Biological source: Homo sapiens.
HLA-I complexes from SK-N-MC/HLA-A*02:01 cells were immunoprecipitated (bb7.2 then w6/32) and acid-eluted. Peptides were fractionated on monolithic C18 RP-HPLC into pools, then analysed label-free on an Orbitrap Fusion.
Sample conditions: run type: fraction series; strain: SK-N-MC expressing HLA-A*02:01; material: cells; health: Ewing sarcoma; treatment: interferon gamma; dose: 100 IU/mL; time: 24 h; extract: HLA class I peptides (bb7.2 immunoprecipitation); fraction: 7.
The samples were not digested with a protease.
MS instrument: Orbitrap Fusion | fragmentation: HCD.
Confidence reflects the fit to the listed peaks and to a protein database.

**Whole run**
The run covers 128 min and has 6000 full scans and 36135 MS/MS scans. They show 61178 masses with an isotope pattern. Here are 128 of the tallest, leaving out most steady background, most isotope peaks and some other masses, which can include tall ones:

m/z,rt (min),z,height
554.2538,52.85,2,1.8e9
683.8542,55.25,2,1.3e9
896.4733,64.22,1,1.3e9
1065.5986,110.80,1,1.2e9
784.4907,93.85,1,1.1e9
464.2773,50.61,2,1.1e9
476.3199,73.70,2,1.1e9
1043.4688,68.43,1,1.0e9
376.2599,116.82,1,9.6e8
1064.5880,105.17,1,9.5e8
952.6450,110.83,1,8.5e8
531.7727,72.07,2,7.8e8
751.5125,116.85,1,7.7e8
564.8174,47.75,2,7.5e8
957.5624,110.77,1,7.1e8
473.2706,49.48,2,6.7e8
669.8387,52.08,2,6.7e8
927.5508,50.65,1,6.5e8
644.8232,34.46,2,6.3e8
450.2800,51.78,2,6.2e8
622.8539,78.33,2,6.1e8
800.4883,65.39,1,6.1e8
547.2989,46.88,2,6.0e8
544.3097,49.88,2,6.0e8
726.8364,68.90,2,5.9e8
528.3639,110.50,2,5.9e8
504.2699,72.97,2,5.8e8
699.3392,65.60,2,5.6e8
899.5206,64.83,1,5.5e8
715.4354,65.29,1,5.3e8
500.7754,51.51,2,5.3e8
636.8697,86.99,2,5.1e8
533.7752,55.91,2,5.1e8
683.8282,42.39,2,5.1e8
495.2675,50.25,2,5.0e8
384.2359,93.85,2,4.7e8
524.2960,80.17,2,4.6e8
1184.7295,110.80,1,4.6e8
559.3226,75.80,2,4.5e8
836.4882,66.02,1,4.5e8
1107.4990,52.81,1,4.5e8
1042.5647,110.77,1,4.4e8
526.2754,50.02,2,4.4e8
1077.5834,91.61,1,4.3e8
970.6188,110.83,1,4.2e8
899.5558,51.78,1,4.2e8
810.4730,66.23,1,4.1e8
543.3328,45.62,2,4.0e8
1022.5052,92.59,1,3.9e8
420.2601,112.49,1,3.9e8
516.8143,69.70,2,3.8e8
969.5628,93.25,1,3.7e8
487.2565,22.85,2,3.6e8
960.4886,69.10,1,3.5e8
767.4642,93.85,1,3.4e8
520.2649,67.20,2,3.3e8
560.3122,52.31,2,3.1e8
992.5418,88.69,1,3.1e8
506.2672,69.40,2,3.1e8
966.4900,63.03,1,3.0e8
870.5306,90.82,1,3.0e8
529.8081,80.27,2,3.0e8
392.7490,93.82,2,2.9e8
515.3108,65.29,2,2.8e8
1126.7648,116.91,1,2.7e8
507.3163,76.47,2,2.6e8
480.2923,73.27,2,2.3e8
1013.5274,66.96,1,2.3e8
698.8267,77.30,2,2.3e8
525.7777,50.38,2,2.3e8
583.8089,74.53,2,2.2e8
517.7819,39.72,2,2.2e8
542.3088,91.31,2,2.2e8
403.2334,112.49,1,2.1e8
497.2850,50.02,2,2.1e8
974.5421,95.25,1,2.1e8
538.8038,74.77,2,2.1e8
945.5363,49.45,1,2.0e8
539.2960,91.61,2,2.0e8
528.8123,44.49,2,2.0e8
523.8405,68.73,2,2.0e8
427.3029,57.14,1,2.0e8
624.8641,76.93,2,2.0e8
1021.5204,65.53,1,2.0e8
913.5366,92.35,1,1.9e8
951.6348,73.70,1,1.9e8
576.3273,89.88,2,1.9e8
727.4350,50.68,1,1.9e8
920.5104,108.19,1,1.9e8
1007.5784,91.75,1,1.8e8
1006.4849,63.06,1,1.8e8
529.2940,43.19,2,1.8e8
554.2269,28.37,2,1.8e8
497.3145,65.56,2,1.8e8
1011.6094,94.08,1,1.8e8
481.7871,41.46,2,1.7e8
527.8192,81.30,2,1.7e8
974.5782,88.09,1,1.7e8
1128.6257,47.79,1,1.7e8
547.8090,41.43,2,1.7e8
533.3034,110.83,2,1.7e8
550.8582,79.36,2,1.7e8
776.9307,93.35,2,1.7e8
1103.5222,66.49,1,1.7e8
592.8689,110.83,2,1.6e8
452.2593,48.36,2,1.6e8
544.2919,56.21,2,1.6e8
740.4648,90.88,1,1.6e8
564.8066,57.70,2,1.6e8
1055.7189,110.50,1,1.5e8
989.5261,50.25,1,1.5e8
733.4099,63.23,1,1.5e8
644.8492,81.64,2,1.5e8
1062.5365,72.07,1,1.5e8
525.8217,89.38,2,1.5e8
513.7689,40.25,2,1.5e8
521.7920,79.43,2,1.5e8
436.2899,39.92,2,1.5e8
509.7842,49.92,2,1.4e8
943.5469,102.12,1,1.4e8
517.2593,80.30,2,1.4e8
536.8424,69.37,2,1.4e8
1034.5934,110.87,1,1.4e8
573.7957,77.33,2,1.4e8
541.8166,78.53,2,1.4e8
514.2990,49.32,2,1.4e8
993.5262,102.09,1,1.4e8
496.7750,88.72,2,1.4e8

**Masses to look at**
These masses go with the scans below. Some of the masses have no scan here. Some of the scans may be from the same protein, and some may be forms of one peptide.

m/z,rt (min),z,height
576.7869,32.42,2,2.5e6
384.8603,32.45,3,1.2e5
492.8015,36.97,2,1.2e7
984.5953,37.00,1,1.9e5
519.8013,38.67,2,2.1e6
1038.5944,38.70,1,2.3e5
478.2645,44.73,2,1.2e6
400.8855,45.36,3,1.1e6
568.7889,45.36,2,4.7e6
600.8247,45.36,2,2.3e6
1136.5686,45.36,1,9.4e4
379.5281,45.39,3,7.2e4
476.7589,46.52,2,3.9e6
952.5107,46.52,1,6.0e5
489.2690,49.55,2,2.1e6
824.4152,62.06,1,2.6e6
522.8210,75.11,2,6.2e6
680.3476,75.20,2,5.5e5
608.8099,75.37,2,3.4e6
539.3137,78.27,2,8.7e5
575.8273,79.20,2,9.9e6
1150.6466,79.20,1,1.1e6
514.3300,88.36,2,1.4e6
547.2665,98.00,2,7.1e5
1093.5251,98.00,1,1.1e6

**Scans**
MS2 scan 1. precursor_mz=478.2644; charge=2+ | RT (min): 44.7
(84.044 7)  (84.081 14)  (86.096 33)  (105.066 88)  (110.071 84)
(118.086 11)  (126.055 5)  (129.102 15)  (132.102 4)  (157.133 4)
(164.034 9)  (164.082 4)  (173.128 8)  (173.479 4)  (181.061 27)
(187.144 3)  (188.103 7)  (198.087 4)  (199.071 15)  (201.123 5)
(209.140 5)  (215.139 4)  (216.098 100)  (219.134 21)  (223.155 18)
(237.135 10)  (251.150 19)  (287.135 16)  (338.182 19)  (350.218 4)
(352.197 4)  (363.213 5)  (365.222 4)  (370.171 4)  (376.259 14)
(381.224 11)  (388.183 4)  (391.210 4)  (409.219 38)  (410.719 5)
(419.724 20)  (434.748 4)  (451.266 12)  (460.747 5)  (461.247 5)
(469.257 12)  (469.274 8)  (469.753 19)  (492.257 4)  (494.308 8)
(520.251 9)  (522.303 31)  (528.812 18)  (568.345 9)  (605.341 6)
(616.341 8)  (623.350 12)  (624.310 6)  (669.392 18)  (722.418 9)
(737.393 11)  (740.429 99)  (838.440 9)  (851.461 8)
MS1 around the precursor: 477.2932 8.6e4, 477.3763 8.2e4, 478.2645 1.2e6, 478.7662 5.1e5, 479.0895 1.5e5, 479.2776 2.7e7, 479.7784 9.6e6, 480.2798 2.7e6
Top hit: SQATVHITV
How sure: near certain
Peaks accounted for:
(84.044 7)(immonium Q-NH3)  (84.081 14)(?)  (86.096 33)(immonium L/I)  (105.066 88)(?)  (110.071 84)(immonium H)
(118.086 11)(y1)  (126.055 5)(?)  (129.102 15)(?)  (132.102 4)(?)  (157.133 4)(?)
(164.034 9)(?)  (164.082 4)(?)  (173.128 8)(?)  (173.479 4)(?)  (181.061 27)(?)
(187.144 3)(IT-CO internal)  (188.103 7)(a2)  (198.087 4)(b2-H2O)  (199.071 15)(b2-NH3)  (201.123 5)(y2-H2O)
(209.140 5)(VH-CO internal)  (215.139 4)(IT internal)  (216.098 100)(b2)  (219.134 21)(y2)  (223.155 18)(HI-CO internal)
(237.135 10)(VH internal)  (251.150 19)(HI internal)  (287.135 16)(b3)  (338.182 19)(TVH internal)  (350.218 4)(VHI internal)
(352.197 4)(HIT internal)  (363.213 5)(?)  (365.222 4)(?)  (370.171 4)(b4-H2O)  (376.259 14)(?)
(381.224 11)(?)  (388.183 4)(b4)  (391.210 4)(?)  (409.219 38)(ATVH internal)  (410.719 5)(b8-H2O^2)
(419.724 20)(b8^2)  (434.748 4)(y8^2)  (451.266 12)(y4-H2O)  (460.747 5)(?)  (461.247 5)(?)
(469.257 12)(p-H2O^2)  (469.274 8)(y4)  (469.753 19)(p-NH3^2)  (492.257 4)(?)  (494.308 8)(?)
(520.251 9)(?)  (522.303 31)(?)  (528.812 18)(?)  (568.345 9)(y5)  (605.341 6)(?)
(616.341 8)(?)  (623.350 12)(?)  (624.310 6)(b6)  (669.392 18)(y6)  (722.418 9)(y7-H2O)
(737.393 11)(b7)  (740.429 99)(y7)  (838.440 9)(b8)  (851.461 8)(y8-NH3)

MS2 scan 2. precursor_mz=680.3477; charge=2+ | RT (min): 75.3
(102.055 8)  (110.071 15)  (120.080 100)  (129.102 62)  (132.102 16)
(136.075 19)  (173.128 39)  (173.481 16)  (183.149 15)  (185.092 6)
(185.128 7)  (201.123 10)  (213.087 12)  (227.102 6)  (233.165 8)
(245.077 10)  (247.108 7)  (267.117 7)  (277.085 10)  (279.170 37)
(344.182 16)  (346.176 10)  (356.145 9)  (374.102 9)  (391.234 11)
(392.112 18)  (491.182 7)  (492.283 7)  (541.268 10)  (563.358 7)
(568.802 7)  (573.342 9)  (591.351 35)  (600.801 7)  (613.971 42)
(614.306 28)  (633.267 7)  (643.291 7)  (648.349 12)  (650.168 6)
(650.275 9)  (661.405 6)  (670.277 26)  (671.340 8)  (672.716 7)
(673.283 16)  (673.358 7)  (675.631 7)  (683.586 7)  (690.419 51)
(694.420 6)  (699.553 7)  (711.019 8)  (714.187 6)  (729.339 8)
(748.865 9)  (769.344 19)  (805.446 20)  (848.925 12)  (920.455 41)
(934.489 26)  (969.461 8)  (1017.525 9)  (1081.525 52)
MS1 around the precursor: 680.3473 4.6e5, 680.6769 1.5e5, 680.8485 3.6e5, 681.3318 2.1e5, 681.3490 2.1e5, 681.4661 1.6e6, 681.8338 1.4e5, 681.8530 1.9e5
Top hit: KVYTVVDEM(+15.99)FL
How sure: near certain
Peaks accounted for:
(102.055 8)(immonium E)  (110.071 15)(?)  (120.080 100)(immonium F)  (129.102 62)(?)  (132.102 16)(y1)
(136.075 19)(immonium Y)  (173.128 39)(TV-CO internal)  (173.481 16)(?)  (183.149 15)(?)  (185.092 6)(?)
(185.128 7)(?)  (201.123 10)(TV internal)  (213.087 12)(?)  (227.102 6)(?)  (233.165 8)(?)
(245.077 10)(DE internal)  (247.108 7)(?)  (267.117 7)(?)  (277.085 10)(EM(+15.99) internal)  (279.170 37)(y2)
(344.182 16)(?)  (346.176 10)(?)  (356.145 9)(?)  (374.102 9)(DEM(+15.99)-H2O internal)  (391.234 11)(b3)
(392.112 18)(DEM(+15.99) internal)  (491.182 7)(VDEM(+15.99) internal)  (492.283 7)(b4)  (541.268 10)(b9^2)  (563.358 7)(a5)
(568.802 7)(?)  (573.342 9)(b5-H2O)  (591.351 35)(b5)  (600.801 7)(?)  (613.971 42)(?)
(614.306 28)(?)  (633.267 7)(?)  (643.291 7)(?)  (648.349 12)(p-CH4SO^2)  (650.168 6)(?)
(650.275 9)(?)  (661.405 6)(?)  (670.277 26)(y5)  (671.340 8)(p-H2O^2)  (672.716 7)(?)
(673.283 16)(?)  (673.358 7)(?)  (675.631 7)(?)  (683.586 7)(?)  (690.419 51)(b6)
(694.420 6)(?)  (699.553 7)(?)  (711.019 8)(?)  (714.187 6)(?)  (729.339 8)(?)
(748.865 9)(?)  (769.344 19)(y6)  (805.446 20)(b7)  (848.925 12)(?)  (920.455 41)(?)
(934.489 26)(b8)  (969.461 8)(y8)  (1017.525 9)(b9-CH4SO)  (1081.525 52)(b9)

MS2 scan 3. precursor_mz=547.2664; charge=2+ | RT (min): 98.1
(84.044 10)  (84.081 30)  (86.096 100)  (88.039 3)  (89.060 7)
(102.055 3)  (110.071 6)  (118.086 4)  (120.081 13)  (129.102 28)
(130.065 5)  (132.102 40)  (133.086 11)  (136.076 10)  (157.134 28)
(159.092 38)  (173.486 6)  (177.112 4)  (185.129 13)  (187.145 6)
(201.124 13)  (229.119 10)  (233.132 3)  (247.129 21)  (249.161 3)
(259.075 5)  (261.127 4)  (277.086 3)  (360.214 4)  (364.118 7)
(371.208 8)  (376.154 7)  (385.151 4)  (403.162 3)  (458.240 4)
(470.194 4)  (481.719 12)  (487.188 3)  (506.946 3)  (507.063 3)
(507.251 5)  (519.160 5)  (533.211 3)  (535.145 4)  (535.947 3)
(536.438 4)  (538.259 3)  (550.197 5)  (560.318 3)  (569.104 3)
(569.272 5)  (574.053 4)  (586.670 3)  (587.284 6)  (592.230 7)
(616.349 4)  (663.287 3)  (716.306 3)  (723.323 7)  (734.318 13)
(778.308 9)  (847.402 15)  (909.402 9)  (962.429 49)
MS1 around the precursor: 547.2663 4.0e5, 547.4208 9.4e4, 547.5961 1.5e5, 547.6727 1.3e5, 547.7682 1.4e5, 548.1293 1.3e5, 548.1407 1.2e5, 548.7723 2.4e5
Top hit: ALWSEM(+15.99)LDI
How sure: near certain
Peaks accounted for:
(84.044 10)(immonium E-H2O)  (84.081 30)(?)  (86.096 100)(immonium L/I)  (88.039 3)(immonium D)  (89.060 7)(?)
(102.055 3)(immonium E)  (110.071 6)(?)  (118.086 4)(?)  (120.081 13)(?)  (129.102 28)(?)
(130.065 5)(?)  (132.102 40)(y1)  (133.086 11)(?)  (136.076 10)(?)  (157.134 28)(a2)
(159.092 38)(immonium W)  (173.486 6)(?)  (177.112 4)(?)  (185.129 13)(b2)  (187.145 6)(?)
(201.124 13)(?)  (229.119 10)(y2-H2O)  (233.132 3)(M(+15.99)L-CO internal)  (247.129 21)(y2)  (249.161 3)(?)
(259.075 5)(EM(+15.99)-H2O internal)  (261.127 4)(M(+15.99)L internal)  (277.086 3)(EM(+15.99) internal)  (360.214 4)(y3)  (364.118 7)(SEM(+15.99) internal)
(371.208 8)(b3)  (376.154 7)(M(+15.99)LD internal)  (385.151 4)(WSE-H2O internal)  (403.162 3)(WSE internal)  (458.240 4)(b4)
(470.194 4)(?)  (481.719 12)(?)  (487.188 3)(?)  (506.946 3)(?)  (507.063 3)(?)
(507.251 5)(y4)  (519.160 5)(?)  (533.211 3)(?)  (535.145 4)(?)  (535.947 3)(?)
(536.438 4)(?)  (538.259 3)(p-H2O^2)  (550.197 5)(WSEM(+15.99) internal)  (560.318 3)(?)  (569.104 3)(?)
(569.272 5)(b5-H2O)  (574.053 4)(?)  (586.670 3)(?)  (587.284 6)(b5)  (592.230 7)(?)
(616.349 4)(?)  (663.287 3)(?)  (716.306 3)(b6-H2O)  (723.323 7)(y6)  (734.318 13)(b6)
(778.308 9)(?)  (847.402 15)(b7)  (909.402 9)(y7)  (962.429 49)(b8)

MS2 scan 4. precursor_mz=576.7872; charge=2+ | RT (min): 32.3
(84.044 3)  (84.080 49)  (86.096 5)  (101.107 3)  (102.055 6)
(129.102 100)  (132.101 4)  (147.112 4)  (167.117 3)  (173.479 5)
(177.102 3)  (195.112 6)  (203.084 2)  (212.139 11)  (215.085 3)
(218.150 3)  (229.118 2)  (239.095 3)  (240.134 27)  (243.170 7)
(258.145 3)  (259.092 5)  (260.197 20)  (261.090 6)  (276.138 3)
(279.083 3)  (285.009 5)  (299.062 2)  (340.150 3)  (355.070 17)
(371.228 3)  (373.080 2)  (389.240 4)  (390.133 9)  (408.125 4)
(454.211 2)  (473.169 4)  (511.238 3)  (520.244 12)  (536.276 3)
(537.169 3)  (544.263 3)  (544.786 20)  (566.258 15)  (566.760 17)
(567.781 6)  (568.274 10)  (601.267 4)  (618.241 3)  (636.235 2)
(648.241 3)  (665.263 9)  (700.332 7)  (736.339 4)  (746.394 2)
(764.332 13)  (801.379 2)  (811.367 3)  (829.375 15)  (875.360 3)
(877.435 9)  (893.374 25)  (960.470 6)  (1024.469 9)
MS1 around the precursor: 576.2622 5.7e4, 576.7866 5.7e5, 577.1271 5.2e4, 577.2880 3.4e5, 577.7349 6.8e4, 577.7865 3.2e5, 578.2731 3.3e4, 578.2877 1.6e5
Top hit: KM(+15.99)MEEVEKL
How sure: near certain
Peaks accounted for:
(84.044 3)(immonium E-H2O)  (84.080 49)(immonium K-NH3)  (86.096 5)(immonium L/I)  (101.107 3)(a1)  (102.055 6)(immonium E)
(129.102 100)(?)  (132.101 4)(y1)  (147.112 4)(?)  (167.117 3)(?)  (173.479 5)(?)
(177.102 3)(?)  (195.112 6)(?)  (203.084 2)(?)  (212.139 11)(b2-CH4SO)  (215.085 3)(?)
(218.150 3)(?)  (229.118 2)(?)  (239.095 3)(?)  (240.134 27)(?)  (243.170 7)(y2-NH3)
(258.145 3)(?)  (259.092 5)(?)  (260.197 20)(y2)  (261.090 6)(?)  (276.138 3)(b2)
(279.083 3)(?)  (285.009 5)(?)  (299.062 2)(?)  (340.150 3)(?)  (355.070 17)(?)
(371.228 3)(y3-H2O)  (373.080 2)(?)  (389.240 4)(y3)  (390.133 9)(MEE internal)  (408.125 4)(M(+15.99)ME internal)
(454.211 2)(?)  (473.169 4)(?)  (511.238 3)(b8^2)  (520.244 12)(?)  (536.276 3)(?)
(537.169 3)(M(+15.99)MEE internal)  (544.263 3)(?)  (544.786 20)(p-CH4SO^2)  (566.258 15)(?)  (566.760 17)(?)
(567.781 6)(p-H2O^2)  (568.274 10)(p-NH3^2)  (601.267 4)(b5-CH4SO)  (618.241 3)(?)  (636.235 2)(?)
(648.241 3)(b5-NH3)  (665.263 9)(b5)  (700.332 7)(b6-CH4SO)  (736.339 4)(a6)  (746.394 2)(y6)
(764.332 13)(b6)  (801.379 2)(?)  (811.367 3)(?)  (829.375 15)(b7-CH4SO)  (875.360 3)(b7-H2O)
(877.435 9)(y7)  (893.374 25)(b7)  (960.470 6)(y8-CH4SO)  (1024.469 9)(y8)

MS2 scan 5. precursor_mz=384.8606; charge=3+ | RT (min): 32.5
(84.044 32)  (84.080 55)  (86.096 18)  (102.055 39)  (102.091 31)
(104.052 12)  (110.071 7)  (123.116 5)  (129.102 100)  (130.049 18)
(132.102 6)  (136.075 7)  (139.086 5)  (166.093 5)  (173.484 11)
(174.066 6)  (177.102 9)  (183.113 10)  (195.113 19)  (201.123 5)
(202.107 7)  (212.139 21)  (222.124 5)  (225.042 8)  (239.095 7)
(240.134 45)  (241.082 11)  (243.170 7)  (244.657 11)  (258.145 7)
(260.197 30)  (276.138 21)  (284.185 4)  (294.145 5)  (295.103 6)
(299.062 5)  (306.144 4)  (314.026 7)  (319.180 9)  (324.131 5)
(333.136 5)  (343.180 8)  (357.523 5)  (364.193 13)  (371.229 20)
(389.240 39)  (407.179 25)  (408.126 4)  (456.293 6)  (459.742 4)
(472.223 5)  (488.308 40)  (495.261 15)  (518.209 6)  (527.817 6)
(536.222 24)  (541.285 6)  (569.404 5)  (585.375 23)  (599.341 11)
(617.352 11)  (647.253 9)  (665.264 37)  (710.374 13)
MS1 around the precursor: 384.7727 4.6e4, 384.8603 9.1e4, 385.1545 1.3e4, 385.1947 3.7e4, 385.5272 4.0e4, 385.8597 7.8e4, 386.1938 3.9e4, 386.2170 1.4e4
Same neutral mass as scan 4, at another charge and at about the same time. The peaks in common include that scan's b2, b5, y1, y2 and y3.
Top hit: KM(+15.99)MEEVEKL
How sure: very likely
Competing matches: KMM(+15.99)EEVEKL [long shot]
Peaks accounted for, assuming the first:
(84.044 32)(immonium E-H2O)  (84.080 55)(immonium K-NH3)  (86.096 18)(immonium L/I)  (102.055 39)(immonium E)  (102.091 31)(?)
(104.052 12)(immonium M)  (110.071 7)(?)  (123.116 5)(?)  (129.102 100)(?)  (130.049 18)(?)
(132.102 6)(y1)  (136.075 7)(?)  (139.086 5)(?)  (166.093 5)(?)  (173.484 11)(?)
(174.066 6)(?)  (177.102 9)(?)  (183.113 10)(?)  (195.113 19)(?)  (201.123 5)(?)
(202.107 7)(?)  (212.139 21)(b2-CH4SO)  (222.124 5)(?)  (225.042 8)(?)  (239.095 7)(?)
(240.134 45)(?)  (241.082 11)(?)  (243.170 7)(y2-NH3)  (244.657 11)(y4^2)  (258.145 7)(?)
(260.197 30)(y2)  (276.138 21)(b2)  (284.185 4)(?)  (294.145 5)(?)  (295.103 6)(?)
(299.062 5)(?)  (306.144 4)(?)  (314.026 7)(?)  (319.180 9)(?)  (324.131 5)(b5-H2O^2)
(333.136 5)(b5^2)  (343.180 8)(b3-CH4SO)  (357.523 5)(?)  (364.193 13)(?)  (371.229 20)(y3-H2O)
(389.240 39)(y3)  (407.179 25)(b3)  (408.126 4)(M(+15.99)ME internal)  (456.293 6)(?)  (459.742 4)(?)
(472.223 5)(b4-CH4SO)  (488.308 40)(y4)  (495.261 15)(?)  (518.209 6)(b4-H2O)  (527.817 6)(?)
(536.222 24)(b4)  (541.285 6)(?)  (569.404 5)(?)  (585.375 23)(?)  (599.341 11)(y5-H2O)
(617.352 11)(y5)  (647.253 9)(b5-H2O)  (665.264 37)(b5)  (710.374 13)(?)

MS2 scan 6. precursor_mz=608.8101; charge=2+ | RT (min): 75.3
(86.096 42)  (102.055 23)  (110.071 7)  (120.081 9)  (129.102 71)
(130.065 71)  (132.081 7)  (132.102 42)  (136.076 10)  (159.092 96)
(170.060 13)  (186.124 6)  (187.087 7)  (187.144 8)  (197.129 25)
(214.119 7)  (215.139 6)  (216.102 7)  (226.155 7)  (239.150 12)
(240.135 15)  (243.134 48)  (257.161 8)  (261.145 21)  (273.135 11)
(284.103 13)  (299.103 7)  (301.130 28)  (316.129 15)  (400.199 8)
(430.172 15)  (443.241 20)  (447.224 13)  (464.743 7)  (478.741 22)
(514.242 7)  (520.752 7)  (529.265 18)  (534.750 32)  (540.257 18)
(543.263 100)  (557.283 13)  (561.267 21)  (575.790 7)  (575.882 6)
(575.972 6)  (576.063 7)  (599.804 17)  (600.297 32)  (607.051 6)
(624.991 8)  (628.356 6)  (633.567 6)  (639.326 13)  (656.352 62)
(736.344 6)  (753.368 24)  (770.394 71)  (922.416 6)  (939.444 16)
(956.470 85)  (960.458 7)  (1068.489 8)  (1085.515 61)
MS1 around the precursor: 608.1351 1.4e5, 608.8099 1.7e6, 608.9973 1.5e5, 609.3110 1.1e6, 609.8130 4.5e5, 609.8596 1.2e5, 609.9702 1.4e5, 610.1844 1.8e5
Top hit: KQWNVNWEI
How sure: near certain
Peaks accounted for:
(86.096 42)(immonium L/I)  (102.055 23)(immonium E)  (110.071 7)(?)  (120.081 9)(?)  (129.102 71)(?)
(130.065 71)(?)  (132.081 7)(?)  (132.102 42)(y1)  (136.076 10)(?)  (159.092 96)(immonium W)
(170.060 13)(?)  (186.124 6)(NV-CO internal)  (187.087 7)(?)  (187.144 8)(?)  (197.129 25)(?)
(214.119 7)(NV internal)  (215.139 6)(?)  (216.102 7)(?)  (226.155 7)(?)  (239.150 12)(b2-H2O)
(240.135 15)(b2-NH3)  (243.134 48)(y2-H2O)  (257.161 8)(b2)  (261.145 21)(y2)  (273.135 11)(WN-CO internal)
(284.103 13)(?)  (299.103 7)(?)  (301.130 28)(WN internal)  (316.129 15)(WE internal)  (400.199 8)(WNV internal)
(430.172 15)(NWE internal)  (443.241 20)(b3)  (447.224 13)(y3)  (464.743 7)(?)  (478.741 22)(b7^2)
(514.242 7)(WNVN internal)  (520.752 7)(?)  (529.265 18)(?)  (534.750 32)(b8-NH3^2)  (540.257 18)(b4-NH3)
(543.263 100)(b8^2)  (557.283 13)(b4)  (561.267 21)(y4)  (575.790 7)(?)  (575.882 6)(?)
(575.972 6)(?)  (576.063 7)(?)  (599.804 17)(p-H2O^2)  (600.297 32)(p-NH3^2)  (607.051 6)(?)
(624.991 8)(?)  (628.356 6)(a5)  (633.567 6)(?)  (639.326 13)(b5-NH3)  (656.352 62)(b5)
(736.344 6)(?)  (753.368 24)(b6-NH3)  (770.394 71)(b6)  (922.416 6)(?)  (939.444 16)(b7-NH3)
(956.470 85)(b7)  (960.458 7)(y7)  (1068.489 8)(b8-NH3)  (1085.515 61)(b8)

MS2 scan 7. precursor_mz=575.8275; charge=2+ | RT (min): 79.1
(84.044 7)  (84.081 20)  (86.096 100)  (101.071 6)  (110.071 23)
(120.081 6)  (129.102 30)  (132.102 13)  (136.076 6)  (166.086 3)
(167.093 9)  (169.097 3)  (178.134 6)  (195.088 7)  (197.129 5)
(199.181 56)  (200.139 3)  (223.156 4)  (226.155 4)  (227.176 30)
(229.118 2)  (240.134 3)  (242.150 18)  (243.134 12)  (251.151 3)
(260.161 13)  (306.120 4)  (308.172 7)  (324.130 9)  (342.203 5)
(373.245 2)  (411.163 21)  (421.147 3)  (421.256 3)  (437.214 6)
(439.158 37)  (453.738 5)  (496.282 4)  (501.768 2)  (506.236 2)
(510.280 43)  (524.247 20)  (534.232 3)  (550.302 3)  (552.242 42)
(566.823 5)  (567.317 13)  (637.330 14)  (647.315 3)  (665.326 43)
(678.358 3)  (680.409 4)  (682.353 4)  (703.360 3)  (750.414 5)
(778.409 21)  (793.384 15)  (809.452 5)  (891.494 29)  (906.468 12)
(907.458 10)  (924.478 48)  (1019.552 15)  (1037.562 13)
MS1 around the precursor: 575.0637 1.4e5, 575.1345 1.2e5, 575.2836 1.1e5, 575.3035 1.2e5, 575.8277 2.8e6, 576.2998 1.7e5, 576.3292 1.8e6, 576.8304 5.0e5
Top hit: ILDEGHILQL
How sure: near certain
Peaks accounted for:
(84.044 7)(immonium E-H2O)  (84.081 20)(?)  (86.096 100)(immonium L/I)  (101.071 6)(immonium Q)  (110.071 23)(immonium H)
(120.081 6)(?)  (129.102 30)(?)  (132.102 13)(y1)  (136.076 6)(?)  (166.086 3)(?)
(167.093 9)(GH-CO internal)  (169.097 3)(?)  (178.134 6)(?)  (195.088 7)(GH internal)  (197.129 5)(?)
(199.181 56)(a2)  (200.139 3)(?)  (223.156 4)(HI-CO internal)  (226.155 4)(?)  (227.176 30)(b2)
(229.118 2)(LD internal)  (240.134 3)(?)  (242.150 18)(y2-H2O)  (243.134 12)(y2-NH3)  (251.151 3)(HI internal)
(260.161 13)(y2)  (306.120 4)(EGH-H2O internal)  (308.172 7)(GHI internal)  (324.130 9)(EGH internal)  (342.203 5)(b3)
(373.245 2)(y3)  (411.163 21)(?)  (421.147 3)(?)  (421.256 3)(GHIL internal)  (437.214 6)(EGHI internal)
(439.158 37)(DEGH internal)  (453.738 5)(y8-H2O^2)  (496.282 4)(?)  (501.768 2)(b9-NH3^2)  (506.236 2)(?)
(510.280 43)(b9^2)  (524.247 20)(?)  (534.232 3)(?)  (550.302 3)(?)  (552.242 42)(?)
(566.823 5)(p-H2O^2)  (567.317 13)(p-NH3^2)  (637.330 14)(a6)  (647.315 3)(b6-H2O)  (665.326 43)(b6)
(678.358 3)(?)  (680.409 4)(y6)  (682.353 4)(?)  (703.360 3)(?)  (750.414 5)(a7)
(778.409 21)(b7)  (793.384 15)(?)  (809.452 5)(y7)  (891.494 29)(b8)  (906.468 12)(y8-H2O)
(907.458 10)(y8-NH3)  (924.478 48)(y8)  (1019.552 15)(b9)  (1037.562 13)(y9)

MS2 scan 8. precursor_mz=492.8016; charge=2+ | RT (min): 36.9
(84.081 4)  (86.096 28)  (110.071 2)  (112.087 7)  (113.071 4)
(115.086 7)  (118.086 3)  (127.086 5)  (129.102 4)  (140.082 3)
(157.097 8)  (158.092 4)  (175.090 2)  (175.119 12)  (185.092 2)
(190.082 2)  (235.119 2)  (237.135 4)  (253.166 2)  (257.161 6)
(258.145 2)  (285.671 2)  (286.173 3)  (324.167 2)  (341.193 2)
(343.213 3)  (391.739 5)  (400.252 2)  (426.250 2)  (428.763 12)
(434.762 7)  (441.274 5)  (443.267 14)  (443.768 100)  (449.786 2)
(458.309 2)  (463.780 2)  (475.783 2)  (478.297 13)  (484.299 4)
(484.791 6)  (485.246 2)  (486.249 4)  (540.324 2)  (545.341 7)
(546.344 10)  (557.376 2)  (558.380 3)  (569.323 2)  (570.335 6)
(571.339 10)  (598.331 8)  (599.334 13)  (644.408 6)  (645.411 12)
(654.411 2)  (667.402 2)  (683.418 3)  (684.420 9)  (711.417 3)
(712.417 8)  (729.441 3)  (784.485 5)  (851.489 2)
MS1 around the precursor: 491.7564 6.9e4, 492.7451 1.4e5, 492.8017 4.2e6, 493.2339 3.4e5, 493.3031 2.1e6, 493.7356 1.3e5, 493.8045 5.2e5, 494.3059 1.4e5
Top hit: SPRSGLIRV
How sure: near certain
Peaks accounted for:
(84.081 4)(?)  (86.096 28)(immonium L/I)  (110.071 2)(?)  (112.087 7)(immonium R-NH3)  (113.071 4)(?)
(115.086 7)(?)  (118.086 3)(y1)  (127.086 5)(?)  (129.102 4)(?)  (140.082 3)(?)
(157.097 8)(a2)  (158.092 4)(?)  (175.090 2)(?)  (175.119 12)(?)  (185.092 2)(b2)
(190.082 2)(?)  (235.119 2)(?)  (237.135 4)(?)  (253.166 2)(?)  (257.161 6)(y2-NH3)
(258.145 2)(?)  (285.671 2)(?)  (286.173 3)(?)  (324.167 2)(b3-NH3)  (341.193 2)(b3)
(343.213 3)(?)  (391.739 5)(?)  (400.252 2)(?)  (426.250 2)(?)  (428.763 12)(?)
(434.762 7)(?)  (441.274 5)(?)  (443.267 14)(?)  (443.768 100)(?)  (449.786 2)(?)
(458.309 2)(?)  (463.780 2)(?)  (475.783 2)(?)  (478.297 13)(?)  (484.299 4)(?)
(484.791 6)(?)  (485.246 2)(b5)  (486.249 4)(?)  (540.324 2)(?)  (545.341 7)(?)
(546.344 10)(?)  (557.376 2)(y5)  (558.380 3)(?)  (569.323 2)(?)  (570.335 6)(a6)
(571.339 10)(?)  (598.331 8)(b6)  (599.334 13)(?)  (644.408 6)(y6)  (645.411 12)(?)
(654.411 2)(?)  (667.402 2)(?)  (683.418 3)(a7)  (684.420 9)(?)  (711.417 3)(b7)
(712.417 8)(?)  (729.441 3)(?)  (784.485 5)(?)  (851.489 2)(?)

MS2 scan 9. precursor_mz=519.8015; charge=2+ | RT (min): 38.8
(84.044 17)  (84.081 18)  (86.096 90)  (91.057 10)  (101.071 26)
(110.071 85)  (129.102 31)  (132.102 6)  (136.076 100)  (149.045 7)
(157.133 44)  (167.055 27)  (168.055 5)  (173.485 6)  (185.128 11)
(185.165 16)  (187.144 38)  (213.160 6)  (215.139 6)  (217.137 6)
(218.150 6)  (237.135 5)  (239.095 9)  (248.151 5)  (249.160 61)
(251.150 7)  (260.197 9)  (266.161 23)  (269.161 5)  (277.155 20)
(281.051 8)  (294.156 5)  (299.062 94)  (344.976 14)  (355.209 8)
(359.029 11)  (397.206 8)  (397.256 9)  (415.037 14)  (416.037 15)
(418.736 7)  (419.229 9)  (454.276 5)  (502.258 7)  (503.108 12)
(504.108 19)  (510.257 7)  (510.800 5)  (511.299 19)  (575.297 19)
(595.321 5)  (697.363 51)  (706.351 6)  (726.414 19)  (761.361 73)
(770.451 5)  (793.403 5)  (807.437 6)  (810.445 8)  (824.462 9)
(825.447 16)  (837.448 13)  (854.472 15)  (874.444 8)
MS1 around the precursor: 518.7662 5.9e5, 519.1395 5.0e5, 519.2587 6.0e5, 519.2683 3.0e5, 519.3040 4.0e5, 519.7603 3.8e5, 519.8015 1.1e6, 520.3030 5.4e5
Top hit: ALQSELHKL
How sure: near certain
Peaks accounted for:
(84.044 17)(immonium E-H2O)  (84.081 18)(immonium K-NH3)  (86.096 90)(immonium L/I)  (91.057 10)(?)  (101.071 26)(immonium Q)
(110.071 85)(immonium H)  (129.102 31)(?)  (132.102 6)(y1)  (136.076 100)(?)  (149.045 7)(?)
(157.133 44)(a2)  (167.055 27)(?)  (168.055 5)(?)  (173.485 6)(?)  (185.128 11)(b2)
(185.165 16)(?)  (187.144 38)(?)  (213.160 6)(?)  (215.139 6)(?)  (217.137 6)(?)
(218.150 6)(?)  (237.135 5)(?)  (239.095 9)(?)  (248.151 5)(?)  (249.160 61)(?)
(251.150 7)(?)  (260.197 9)(y2)  (266.161 23)(?)  (269.161 5)(?)  (277.155 20)(?)
(281.051 8)(?)  (294.156 5)(?)  (299.062 94)(?)  (344.976 14)(?)  (355.209 8)(?)
(359.029 11)(?)  (397.206 8)(?)  (397.256 9)(y3)  (415.037 14)(?)  (416.037 15)(?)
(418.736 7)(y7-H2O^2)  (419.229 9)(y7-NH3^2)  (454.276 5)(?)  (502.258 7)(?)  (503.108 12)(?)
(504.108 19)(?)  (510.257 7)(?)  (510.800 5)(p-H2O^2)  (511.299 19)(?)  (575.297 19)(?)
(595.321 5)(?)  (697.363 51)(?)  (706.351 6)(?)  (726.414 19)(y6)  (761.361 73)(?)
(770.451 5)(?)  (793.403 5)(?)  (807.437 6)(?)  (810.445 8)(?)  (824.462 9)(?)
(825.447 16)(?)  (837.448 13)(y7-NH3)  (854.472 15)(y7)  (874.444 8)(?)

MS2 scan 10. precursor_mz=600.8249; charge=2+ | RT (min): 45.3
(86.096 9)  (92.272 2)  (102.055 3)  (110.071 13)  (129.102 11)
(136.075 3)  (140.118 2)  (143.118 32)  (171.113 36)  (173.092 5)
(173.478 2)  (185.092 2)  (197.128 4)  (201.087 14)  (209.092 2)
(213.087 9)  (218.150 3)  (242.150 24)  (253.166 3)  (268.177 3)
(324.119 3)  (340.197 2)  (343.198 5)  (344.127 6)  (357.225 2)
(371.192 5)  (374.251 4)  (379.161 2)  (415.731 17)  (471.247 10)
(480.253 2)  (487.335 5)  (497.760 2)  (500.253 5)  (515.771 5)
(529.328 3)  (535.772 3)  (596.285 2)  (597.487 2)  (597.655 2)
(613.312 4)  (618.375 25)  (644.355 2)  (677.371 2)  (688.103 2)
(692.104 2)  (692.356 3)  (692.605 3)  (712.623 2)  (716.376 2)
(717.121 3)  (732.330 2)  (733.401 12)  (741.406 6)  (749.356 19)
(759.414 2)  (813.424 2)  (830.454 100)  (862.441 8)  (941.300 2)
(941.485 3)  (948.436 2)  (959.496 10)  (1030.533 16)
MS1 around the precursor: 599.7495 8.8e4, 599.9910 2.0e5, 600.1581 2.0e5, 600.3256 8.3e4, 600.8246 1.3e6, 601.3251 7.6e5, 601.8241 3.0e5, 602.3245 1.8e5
Top hit: GLAEPDMLRKA
How sure: near certain
Peaks accounted for:
(86.096 9)(immonium L/I)  (92.272 2)(?)  (102.055 3)(immonium E)  (110.071 13)(?)  (129.102 11)(?)
(136.075 3)(?)  (140.118 2)(?)  (143.118 32)(a2)  (171.113 36)(b2)  (173.092 5)(AE-CO internal)
(173.478 2)(?)  (185.092 2)(PD-CO internal)  (197.128 4)(?)  (201.087 14)(AE internal)  (209.092 2)(?)
(213.087 9)(PD internal)  (218.150 3)(y2)  (242.150 24)(b3)  (253.166 3)(?)  (268.177 3)(?)
(324.119 3)(?)  (340.197 2)(?)  (343.198 5)(a4)  (344.127 6)(PDM internal)  (357.225 2)(y3-NH3)
(371.192 5)(b4)  (374.251 4)(y3)  (379.161 2)(?)  (415.731 17)(y7^2)  (471.247 10)(y8-H2O^2)
(480.253 2)(y8^2)  (487.335 5)(y4)  (497.760 2)(?)  (500.253 5)(?)  (515.771 5)(y9^2)
(529.328 3)(MLRK internal)  (535.772 3)(?)  (596.285 2)(?)  (597.487 2)(?)  (597.655 2)(?)
(613.312 4)(PDMLR internal)  (618.375 25)(y5)  (644.355 2)(?)  (677.371 2)(?)  (688.103 2)(?)
(692.104 2)(?)  (692.356 3)(?)  (692.605 3)(?)  (712.623 2)(?)  (716.376 2)(y6-NH3)
(717.121 3)(?)  (732.330 2)(?)  (733.401 12)(y6)  (741.406 6)(PDMLRK internal)  (749.356 19)(?)
(759.414 2)(?)  (813.424 2)(y7-NH3)  (830.454 100)(y7)  (862.441 8)(?)  (941.300 2)(?)
(941.485 3)(y8-H2O)  (948.436 2)(?)  (959.496 10)(y8)  (1030.533 16)(y9)

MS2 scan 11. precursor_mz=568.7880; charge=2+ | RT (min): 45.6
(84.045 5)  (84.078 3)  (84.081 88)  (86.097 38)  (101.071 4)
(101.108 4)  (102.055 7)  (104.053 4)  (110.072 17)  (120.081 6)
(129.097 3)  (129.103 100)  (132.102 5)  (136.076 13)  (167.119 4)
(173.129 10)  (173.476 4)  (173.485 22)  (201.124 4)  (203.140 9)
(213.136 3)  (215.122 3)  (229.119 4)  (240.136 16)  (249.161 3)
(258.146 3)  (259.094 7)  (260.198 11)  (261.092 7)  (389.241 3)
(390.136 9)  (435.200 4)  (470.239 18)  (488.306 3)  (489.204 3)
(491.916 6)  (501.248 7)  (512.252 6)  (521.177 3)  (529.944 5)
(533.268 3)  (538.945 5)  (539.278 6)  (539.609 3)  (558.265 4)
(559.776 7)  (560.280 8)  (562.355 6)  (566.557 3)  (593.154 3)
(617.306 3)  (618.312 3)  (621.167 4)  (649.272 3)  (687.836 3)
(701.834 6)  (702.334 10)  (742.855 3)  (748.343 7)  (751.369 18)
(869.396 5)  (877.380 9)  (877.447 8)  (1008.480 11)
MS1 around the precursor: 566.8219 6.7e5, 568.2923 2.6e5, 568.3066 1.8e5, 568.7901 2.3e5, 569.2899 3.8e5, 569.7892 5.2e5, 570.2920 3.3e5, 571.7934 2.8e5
Against scan 4, the neutral mass is about 16.00 Da lighter. The peaks in common include scan 4's y1, y2, y3 and y7. Shifted by that mass: that scan's b5 to 649.272, b6 to 748.343, b7 to 877.380, y8 to 1008.480.
Top hit: KMMEEVEKL
How sure: near certain
Peaks accounted for:
(84.045 5)(immonium E-H2O)  (84.078 3)(?)  (84.081 88)(immonium K-NH3)  (86.097 38)(immonium L/I)  (101.071 4)(?)
(101.108 4)(a1)  (102.055 7)(immonium E)  (104.053 4)(immonium M)  (110.072 17)(?)  (120.081 6)(?)
(129.097 3)(?)  (129.103 100)(?)  (132.102 5)(y1)  (136.076 13)(?)  (167.119 4)(?)
(173.129 10)(?)  (173.476 4)(?)  (173.485 22)(?)  (201.124 4)(?)  (203.140 9)(?)
(213.136 3)(?)  (215.122 3)(?)  (229.119 4)(?)  (240.136 16)(?)  (249.161 3)(?)
(258.146 3)(?)  (259.094 7)(?)  (260.198 11)(y2)  (261.092 7)(?)  (389.241 3)(y3)
(390.136 9)(?)  (435.200 4)(?)  (470.239 18)(?)  (488.306 3)(y4)  (489.204 3)(?)
(491.916 6)(?)  (501.248 7)(?)  (512.252 6)(?)  (521.177 3)(?)  (529.944 5)(?)
(533.268 3)(?)  (538.945 5)(?)  (539.278 6)(?)  (539.609 3)(?)  (558.265 4)(?)
(559.776 7)(p-H2O^2)  (560.280 8)(p-NH3^2)  (562.355 6)(?)  (566.557 3)(?)  (593.154 3)(?)
(617.306 3)(?)  (618.312 3)(?)  (621.167 4)(?)  (649.272 3)(b5)  (687.836 3)(?)
(701.834 6)(?)  (702.334 10)(?)  (742.855 3)(?)  (748.343 7)(b6)  (751.369 18)(?)
(869.396 5)(?)  (877.380 9)(b7)  (877.447 8)(y7)  (1008.480 11)(y8)

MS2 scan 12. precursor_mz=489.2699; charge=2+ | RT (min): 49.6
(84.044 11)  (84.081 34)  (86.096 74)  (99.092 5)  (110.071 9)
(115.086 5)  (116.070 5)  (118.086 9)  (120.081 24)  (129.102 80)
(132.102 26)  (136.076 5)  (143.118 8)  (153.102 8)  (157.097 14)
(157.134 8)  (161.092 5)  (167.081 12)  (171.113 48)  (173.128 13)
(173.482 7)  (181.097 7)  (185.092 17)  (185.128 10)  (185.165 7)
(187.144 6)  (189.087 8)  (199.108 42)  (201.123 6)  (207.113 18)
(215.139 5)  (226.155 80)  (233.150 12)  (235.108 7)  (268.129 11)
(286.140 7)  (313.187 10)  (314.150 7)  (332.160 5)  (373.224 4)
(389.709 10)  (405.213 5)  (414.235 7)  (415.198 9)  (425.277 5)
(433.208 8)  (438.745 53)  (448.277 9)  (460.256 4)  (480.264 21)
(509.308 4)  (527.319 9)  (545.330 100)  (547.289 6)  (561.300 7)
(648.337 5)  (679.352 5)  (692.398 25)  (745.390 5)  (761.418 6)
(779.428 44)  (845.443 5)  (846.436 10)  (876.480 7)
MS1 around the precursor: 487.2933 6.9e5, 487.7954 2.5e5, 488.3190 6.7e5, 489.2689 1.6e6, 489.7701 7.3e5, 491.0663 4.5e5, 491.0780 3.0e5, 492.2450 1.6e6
Top hit: TPSFPKSTL
How sure: near certain
Peaks accounted for:
(84.044 11)(?)  (84.081 34)(immonium K-NH3)  (86.096 74)(immonium L/I)  (99.092 5)(?)  (110.071 9)(?)
(115.086 5)(?)  (116.070 5)(?)  (118.086 9)(?)  (120.081 24)(immonium F)  (129.102 80)(?)
(132.102 26)(y1)  (136.076 5)(?)  (143.118 8)(?)  (153.102 8)(?)  (157.097 14)(PS-CO internal)
(157.134 8)(?)  (161.092 5)(ST-CO internal)  (167.081 12)(PS-H2O internal)  (171.113 48)(a2)  (173.128 13)(?)
(173.482 7)(?)  (181.097 7)(b2-H2O)  (185.092 17)(PS internal)  (185.128 10)(?)  (185.165 7)(?)
(187.144 6)(?)  (189.087 8)(ST internal)  (199.108 42)(b2)  (201.123 6)(?)  (207.113 18)(SF-CO internal)
(215.139 5)(y2-H2O)  (226.155 80)(PK internal)  (233.150 12)(y2)  (235.108 7)(SF internal)  (268.129 11)(b3-H2O)
(286.140 7)(b3)  (313.187 10)(PKS internal)  (314.150 7)(PSF-H2O internal)  (332.160 5)(PSF internal)  (373.224 4)(FPK internal)
(389.709 10)(?)  (405.213 5)(a4)  (414.235 7)(PKST internal)  (415.198 9)(b4-H2O)  (425.277 5)(?)
(433.208 8)(b4)  (438.745 53)(y8^2)  (448.277 9)(y4)  (460.256 4)(SFPK internal)  (480.264 21)(p-H2O^2)
(509.308 4)(?)  (527.319 9)(y5-H2O)  (545.330 100)(y5)  (547.289 6)(?)  (561.300 7)(?)
(648.337 5)(?)  (679.352 5)(?)  (692.398 25)(y6)  (745.390 5)(b7)  (761.418 6)(y7-H2O)
(779.428 44)(y7)  (845.443 5)(?)  (846.436 10)(b8)  (876.480 7)(y8)

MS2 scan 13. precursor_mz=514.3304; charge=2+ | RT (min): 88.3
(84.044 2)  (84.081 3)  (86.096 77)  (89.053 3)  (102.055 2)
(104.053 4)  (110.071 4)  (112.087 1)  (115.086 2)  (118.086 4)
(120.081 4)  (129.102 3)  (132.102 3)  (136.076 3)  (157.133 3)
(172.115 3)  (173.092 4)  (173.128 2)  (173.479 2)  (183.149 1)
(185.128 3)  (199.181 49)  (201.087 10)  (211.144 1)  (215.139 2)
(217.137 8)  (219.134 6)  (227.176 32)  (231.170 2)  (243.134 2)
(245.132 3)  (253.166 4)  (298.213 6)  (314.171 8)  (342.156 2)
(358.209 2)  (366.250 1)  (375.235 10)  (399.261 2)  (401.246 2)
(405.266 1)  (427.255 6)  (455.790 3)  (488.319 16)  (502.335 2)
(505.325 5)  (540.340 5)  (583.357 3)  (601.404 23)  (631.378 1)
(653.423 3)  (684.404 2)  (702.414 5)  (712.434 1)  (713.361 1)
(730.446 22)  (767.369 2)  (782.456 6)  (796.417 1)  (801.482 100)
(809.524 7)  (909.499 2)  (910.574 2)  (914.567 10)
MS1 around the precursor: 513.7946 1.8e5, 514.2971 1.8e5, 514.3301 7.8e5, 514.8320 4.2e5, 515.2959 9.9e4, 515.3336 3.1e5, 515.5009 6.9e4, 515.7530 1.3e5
Top hit: LLAELLRTV
How sure: near certain
Peaks accounted for:
(84.044 2)(immonium E-H2O)  (84.081 3)(?)  (86.096 77)(immonium L/I)  (89.053 3)(?)  (102.055 2)(immonium E)
(104.053 4)(?)  (110.071 4)(?)  (112.087 1)(immonium R-NH3)  (115.086 2)(?)  (118.086 4)(y1)
(120.081 4)(?)  (129.102 3)(?)  (132.102 3)(?)  (136.076 3)(?)  (157.133 3)(LA-CO internal)
(172.115 3)(?)  (173.092 4)(AE-CO internal)  (173.128 2)(?)  (173.479 2)(?)  (183.149 1)(?)
(185.128 3)(LA internal)  (199.181 49)(a2)  (201.087 10)(AE internal)  (211.144 1)(?)  (215.139 2)(EL-CO internal)
(217.137 8)(?)  (219.134 6)(y2)  (227.176 32)(b2)  (231.170 2)(?)  (243.134 2)(EL internal)
(245.132 3)(?)  (253.166 4)(?)  (298.213 6)(b3)  (314.171 8)(LAE internal)  (342.156 2)(?)
(358.209 2)(y3-NH3)  (366.250 1)(?)  (375.235 10)(y3)  (399.261 2)(a4)  (401.246 2)(y7^2)
(405.266 1)(b7^2)  (427.255 6)(b4)  (455.790 3)(b8^2)  (488.319 16)(y4)  (502.335 2)(?)
(505.325 5)(p-H2O^2)  (540.340 5)(b5)  (583.357 3)(?)  (601.404 23)(y5)  (631.378 1)(?)
(653.423 3)(b6)  (684.404 2)(?)  (702.414 5)(?)  (712.434 1)(y6-H2O)  (713.361 1)(?)
(730.446 22)(y6)  (767.369 2)(?)  (782.456 6)(?)  (796.417 1)(?)  (801.482 100)(y7)
(809.524 7)(b7)  (909.499 2)(?)  (910.574 2)(b8)  (914.567 10)(y8)

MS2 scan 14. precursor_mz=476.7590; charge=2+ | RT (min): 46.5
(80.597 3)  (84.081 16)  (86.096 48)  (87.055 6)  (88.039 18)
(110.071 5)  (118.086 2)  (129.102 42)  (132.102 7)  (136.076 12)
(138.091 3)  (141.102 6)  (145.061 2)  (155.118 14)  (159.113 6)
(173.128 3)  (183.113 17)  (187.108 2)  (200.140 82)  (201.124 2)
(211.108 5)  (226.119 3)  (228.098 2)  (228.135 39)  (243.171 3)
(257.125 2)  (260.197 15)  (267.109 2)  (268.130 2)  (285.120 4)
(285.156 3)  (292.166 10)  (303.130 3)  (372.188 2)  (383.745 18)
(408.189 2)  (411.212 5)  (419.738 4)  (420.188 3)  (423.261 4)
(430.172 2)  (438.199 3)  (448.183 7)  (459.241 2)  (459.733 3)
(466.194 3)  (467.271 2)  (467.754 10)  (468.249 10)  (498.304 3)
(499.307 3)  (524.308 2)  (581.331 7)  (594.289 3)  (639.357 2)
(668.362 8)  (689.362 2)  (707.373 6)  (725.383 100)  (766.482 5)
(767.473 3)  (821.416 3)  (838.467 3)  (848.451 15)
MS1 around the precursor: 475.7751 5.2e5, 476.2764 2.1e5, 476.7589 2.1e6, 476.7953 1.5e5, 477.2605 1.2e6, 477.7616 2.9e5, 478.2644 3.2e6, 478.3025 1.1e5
Top hit: NLGSGTYKL
How sure: near certain
Peaks accounted for:
(80.597 3)(?)  (84.081 16)(immonium K-NH3)  (86.096 48)(immonium L/I)  (87.055 6)(a1)  (88.039 18)(?)
(110.071 5)(?)  (118.086 2)(?)  (129.102 42)(?)  (132.102 7)(y1)  (136.076 12)(immonium Y)
(138.091 3)(?)  (141.102 6)(?)  (145.061 2)(GS internal)  (155.118 14)(?)  (159.113 6)(?)
(173.128 3)(?)  (183.113 17)(?)  (187.108 2)(?)  (200.140 82)(a2)  (201.124 2)(?)
(211.108 5)(b2-NH3)  (226.119 3)(?)  (228.098 2)(?)  (228.135 39)(b2)  (243.171 3)(y2-NH3)
(257.125 2)(?)  (260.197 15)(y2)  (267.109 2)(?)  (268.130 2)(b3-NH3)  (285.120 4)(?)
(285.156 3)(b3)  (292.166 10)(YK internal)  (303.130 3)(GSGT internal)  (372.188 2)(b4)  (383.745 18)(?)
(408.189 2)(?)  (411.212 5)(b8^2)  (419.738 4)(y8^2)  (420.188 3)(?)  (423.261 4)(y3)
(430.172 2)(?)  (438.199 3)(?)  (448.183 7)(?)  (459.241 2)(?)  (459.733 3)(?)
(466.194 3)(?)  (467.271 2)(?)  (467.754 10)(p-H2O^2)  (468.249 10)(p-NH3^2)  (498.304 3)(?)
(499.307 3)(?)  (524.308 2)(y4)  (581.331 7)(y5)  (594.289 3)(?)  (639.357 2)(?)
(668.362 8)(y6)  (689.362 2)(?)  (707.373 6)(y7-H2O)  (725.383 100)(y7)  (766.482 5)(?)
(767.473 3)(?)  (821.416 3)(b8)  (838.467 3)(y8)  (848.451 15)(?)

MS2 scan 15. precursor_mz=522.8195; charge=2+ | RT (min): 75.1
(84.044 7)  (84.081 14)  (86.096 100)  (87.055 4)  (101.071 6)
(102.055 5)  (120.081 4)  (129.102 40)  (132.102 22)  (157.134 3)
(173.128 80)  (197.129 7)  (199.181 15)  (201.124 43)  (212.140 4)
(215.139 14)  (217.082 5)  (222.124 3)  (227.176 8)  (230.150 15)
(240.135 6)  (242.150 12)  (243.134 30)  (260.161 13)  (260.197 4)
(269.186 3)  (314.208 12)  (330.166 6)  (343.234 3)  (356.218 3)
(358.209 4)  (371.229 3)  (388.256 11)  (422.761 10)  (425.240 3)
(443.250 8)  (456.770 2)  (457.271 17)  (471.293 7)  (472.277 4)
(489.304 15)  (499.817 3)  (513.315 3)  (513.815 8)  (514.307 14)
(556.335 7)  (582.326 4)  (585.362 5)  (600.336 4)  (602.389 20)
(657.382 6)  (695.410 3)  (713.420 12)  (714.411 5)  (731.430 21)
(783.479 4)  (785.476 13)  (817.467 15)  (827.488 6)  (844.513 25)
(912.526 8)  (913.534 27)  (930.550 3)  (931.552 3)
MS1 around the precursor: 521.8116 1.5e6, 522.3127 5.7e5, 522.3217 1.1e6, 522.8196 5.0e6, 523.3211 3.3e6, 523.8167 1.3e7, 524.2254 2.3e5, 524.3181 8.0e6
Top hit: SLLELTKQI
How sure: near certain
Peaks accounted for:
(84.044 7)(immonium E-H2O)  (84.081 14)(immonium K-NH3)  (86.096 100)(immonium L/I)  (87.055 4)(?)  (101.071 6)(immonium Q)
(102.055 5)(immonium E)  (120.081 4)(?)  (129.102 40)(?)  (132.102 22)(y1)  (157.134 3)(?)
(173.128 80)(a2)  (197.129 7)(LT-H2O internal)  (199.181 15)(LL-CO internal)  (201.124 43)(b2)  (212.140 4)(TK-H2O internal)
(215.139 14)(LT internal)  (217.082 5)(?)  (222.124 3)(?)  (227.176 8)(LL internal)  (230.150 15)(TK internal)
(240.135 6)(?)  (242.150 12)(y2-H2O)  (243.134 30)(y2-NH3)  (260.161 13)(y2)  (260.197 4)(?)
(269.186 3)(?)  (314.208 12)(b3)  (330.166 6)(?)  (343.234 3)(LTK internal)  (356.218 3)(LLE internal)
(358.209 4)(TKQ internal)  (371.229 3)(y3-NH3)  (388.256 11)(y3)  (422.761 10)(y7^2)  (425.240 3)(b4-H2O)
(443.250 8)(b4)  (456.770 2)(?)  (457.271 17)(b8^2)  (471.293 7)(y4-H2O)  (472.277 4)(y4-NH3)
(489.304 15)(y4)  (499.817 3)(?)  (513.315 3)(?)  (513.815 8)(p-H2O^2)  (514.307 14)(p-NH3^2)
(556.335 7)(b5)  (582.326 4)(?)  (585.362 5)(y5-NH3)  (600.336 4)(?)  (602.389 20)(y5)
(657.382 6)(b6)  (695.410 3)(?)  (713.420 12)(y6-H2O)  (714.411 5)(y6-NH3)  (731.430 21)(y6)
(783.479 4)(?)  (785.476 13)(b7)  (817.467 15)(?)  (827.488 6)(y7-NH3)  (844.513 25)(y7)
(912.526 8)(?)  (913.534 27)(b8)  (930.550 3)(?)  (931.552 3)(?)

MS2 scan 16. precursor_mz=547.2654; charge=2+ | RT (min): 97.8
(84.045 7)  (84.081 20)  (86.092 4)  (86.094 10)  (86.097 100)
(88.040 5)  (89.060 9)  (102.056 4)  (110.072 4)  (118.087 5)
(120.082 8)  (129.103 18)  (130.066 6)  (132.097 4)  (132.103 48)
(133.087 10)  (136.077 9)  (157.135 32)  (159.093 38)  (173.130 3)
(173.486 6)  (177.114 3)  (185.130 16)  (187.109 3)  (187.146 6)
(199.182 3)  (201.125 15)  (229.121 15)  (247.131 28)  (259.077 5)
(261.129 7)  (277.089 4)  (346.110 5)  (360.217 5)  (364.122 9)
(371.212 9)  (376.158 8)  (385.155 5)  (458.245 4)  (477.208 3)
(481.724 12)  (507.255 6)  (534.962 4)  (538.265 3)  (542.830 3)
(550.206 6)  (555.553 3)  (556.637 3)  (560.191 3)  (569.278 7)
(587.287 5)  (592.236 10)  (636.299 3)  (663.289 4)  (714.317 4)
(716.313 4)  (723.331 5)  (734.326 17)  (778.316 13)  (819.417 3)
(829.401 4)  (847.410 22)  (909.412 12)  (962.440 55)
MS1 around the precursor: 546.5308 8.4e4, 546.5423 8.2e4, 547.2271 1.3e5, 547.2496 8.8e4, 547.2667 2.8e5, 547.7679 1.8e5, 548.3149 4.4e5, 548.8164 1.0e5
Same precursor as scan 3 and at about the same time. Shared peaks include scan 3's b7, b8, y1, y2, y3, y4, y6 and y7.
Top hit: ALWSEM(+15.99)LDI
How sure: near certain
Peaks accounted for:
(84.045 7)(immonium E-H2O)  (84.081 20)(?)  (86.092 4)(?)  (86.094 10)(?)  (86.097 100)(immonium L/I)
(88.040 5)(immonium D)  (89.060 9)(?)  (102.056 4)(immonium E)  (110.072 4)(?)  (118.087 5)(?)
(120.082 8)(?)  (129.103 18)(?)  (130.066 6)(?)  (132.097 4)(?)  (132.103 48)(y1)
(133.087 10)(?)  (136.077 9)(?)  (157.135 32)(a2)  (159.093 38)(immonium W)  (173.130 3)(?)
(173.486 6)(?)  (177.114 3)(?)  (185.130 16)(b2)  (187.109 3)(?)  (187.146 6)(?)
(199.182 3)(?)  (201.125 15)(?)  (229.121 15)(y2-H2O)  (247.131 28)(y2)  (259.077 5)(EM(+15.99)-H2O internal)
(261.129 7)(M(+15.99)L internal)  (277.089 4)(EM(+15.99) internal)  (346.110 5)(SEM(+15.99)-H2O internal)  (360.217 5)(y3)  (364.122 9)(SEM(+15.99) internal)
(371.212 9)(b3)  (376.158 8)(M(+15.99)LD internal)  (385.155 5)(?)  (458.245 4)(b4)  (477.208 3)(SEM(+15.99)L internal)
(481.724 12)(?)  (507.255 6)(y4)  (534.962 4)(?)  (538.265 3)(p-H2O^2)  (542.830 3)(?)
(550.206 6)(WSEM(+15.99) internal)  (555.553 3)(?)  (556.637 3)(?)  (560.191 3)(?)  (569.278 7)(b5-H2O)
(587.287 5)(b5)  (592.236 10)(?)  (636.299 3)(y5)  (663.289 4)(?)  (714.317 4)(?)
(716.313 4)(b6-H2O)  (723.331 5)(y6)  (734.326 17)(b6)  (778.316 13)(?)  (819.417 3)(a7)
(829.401 4)(b7-H2O)  (847.410 22)(b7)  (909.412 12)(y7)  (962.440 55)(b8)

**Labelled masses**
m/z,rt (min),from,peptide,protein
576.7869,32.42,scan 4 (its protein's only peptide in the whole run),KM(+15.99)MEEVEKL,DNAJC2 (rests on one peptide)
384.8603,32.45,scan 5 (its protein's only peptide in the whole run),KM(+15.99)MEEVEKL (site uncertain),DNAJC2 (rests on one peptide)
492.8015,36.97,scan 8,SPRSGLIRV,GARS1
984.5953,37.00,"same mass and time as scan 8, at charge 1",SPRSGLIRV,GARS1
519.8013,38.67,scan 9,ALQSELHKL,HECTD4
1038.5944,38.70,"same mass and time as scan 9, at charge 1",ALQSELHKL,HECTD4
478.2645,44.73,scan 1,SQATVHITV,FAT4
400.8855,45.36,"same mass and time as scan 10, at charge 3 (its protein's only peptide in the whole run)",GLAEPDMLRKA,ORC6 (rests on one peptide)
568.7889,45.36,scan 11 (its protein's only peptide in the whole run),KMMEEVEKL,DNAJC2 (rests on one peptide)
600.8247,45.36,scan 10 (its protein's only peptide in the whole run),GLAEPDMLRKA,ORC6 (rests on one peptide)
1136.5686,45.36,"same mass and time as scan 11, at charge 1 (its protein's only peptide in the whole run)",KMMEEVEKL,DNAJC2 (rests on one peptide)
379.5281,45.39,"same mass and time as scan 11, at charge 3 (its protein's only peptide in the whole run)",KMMEEVEKL,DNAJC2 (rests on one peptide)
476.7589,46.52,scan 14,NLGSGTYKL,FAT4
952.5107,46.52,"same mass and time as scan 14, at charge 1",NLGSGTYKL,FAT4
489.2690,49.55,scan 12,TPSFPKSTL,FAT4
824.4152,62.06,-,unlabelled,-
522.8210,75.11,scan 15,SLLELTKQI,HECTD4
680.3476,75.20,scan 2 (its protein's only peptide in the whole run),KVYTVVDEM(+15.99)FL,AP2S1 (rests on one peptide)
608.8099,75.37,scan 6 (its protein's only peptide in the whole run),KQWNVNWEI,FERMT2 (rests on one peptide)
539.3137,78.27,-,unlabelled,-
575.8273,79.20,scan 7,ILDEGHILQL,HMCN1
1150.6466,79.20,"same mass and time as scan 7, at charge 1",ILDEGHILQL,HMCN1
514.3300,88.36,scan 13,LLAELLRTV,HECTD4
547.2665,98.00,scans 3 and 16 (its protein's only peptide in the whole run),ALWSEM(+15.99)LDI,NET1 (rests on one peptide)
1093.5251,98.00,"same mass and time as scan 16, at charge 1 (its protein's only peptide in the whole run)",ALWSEM(+15.99)LDI,NET1 (rests on one peptide)

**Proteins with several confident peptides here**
- Scans 1, 12 and 14: 3 peptides of Protocadherin Fat 4 (FAT4, Q6V0I7). These scans cover residues 1312-1320, 3071-3079 and 4040-4048 of its 4981 residues.
- Scans 9, 13 and 15: 3 peptides of Probable E3 ubiquitin-protein ligase HECTD4 (HECTD4, Q9Y4D8). These scans cover residues 2550-2558, 2755-2763 and 2792-2800 of its 3996 residues.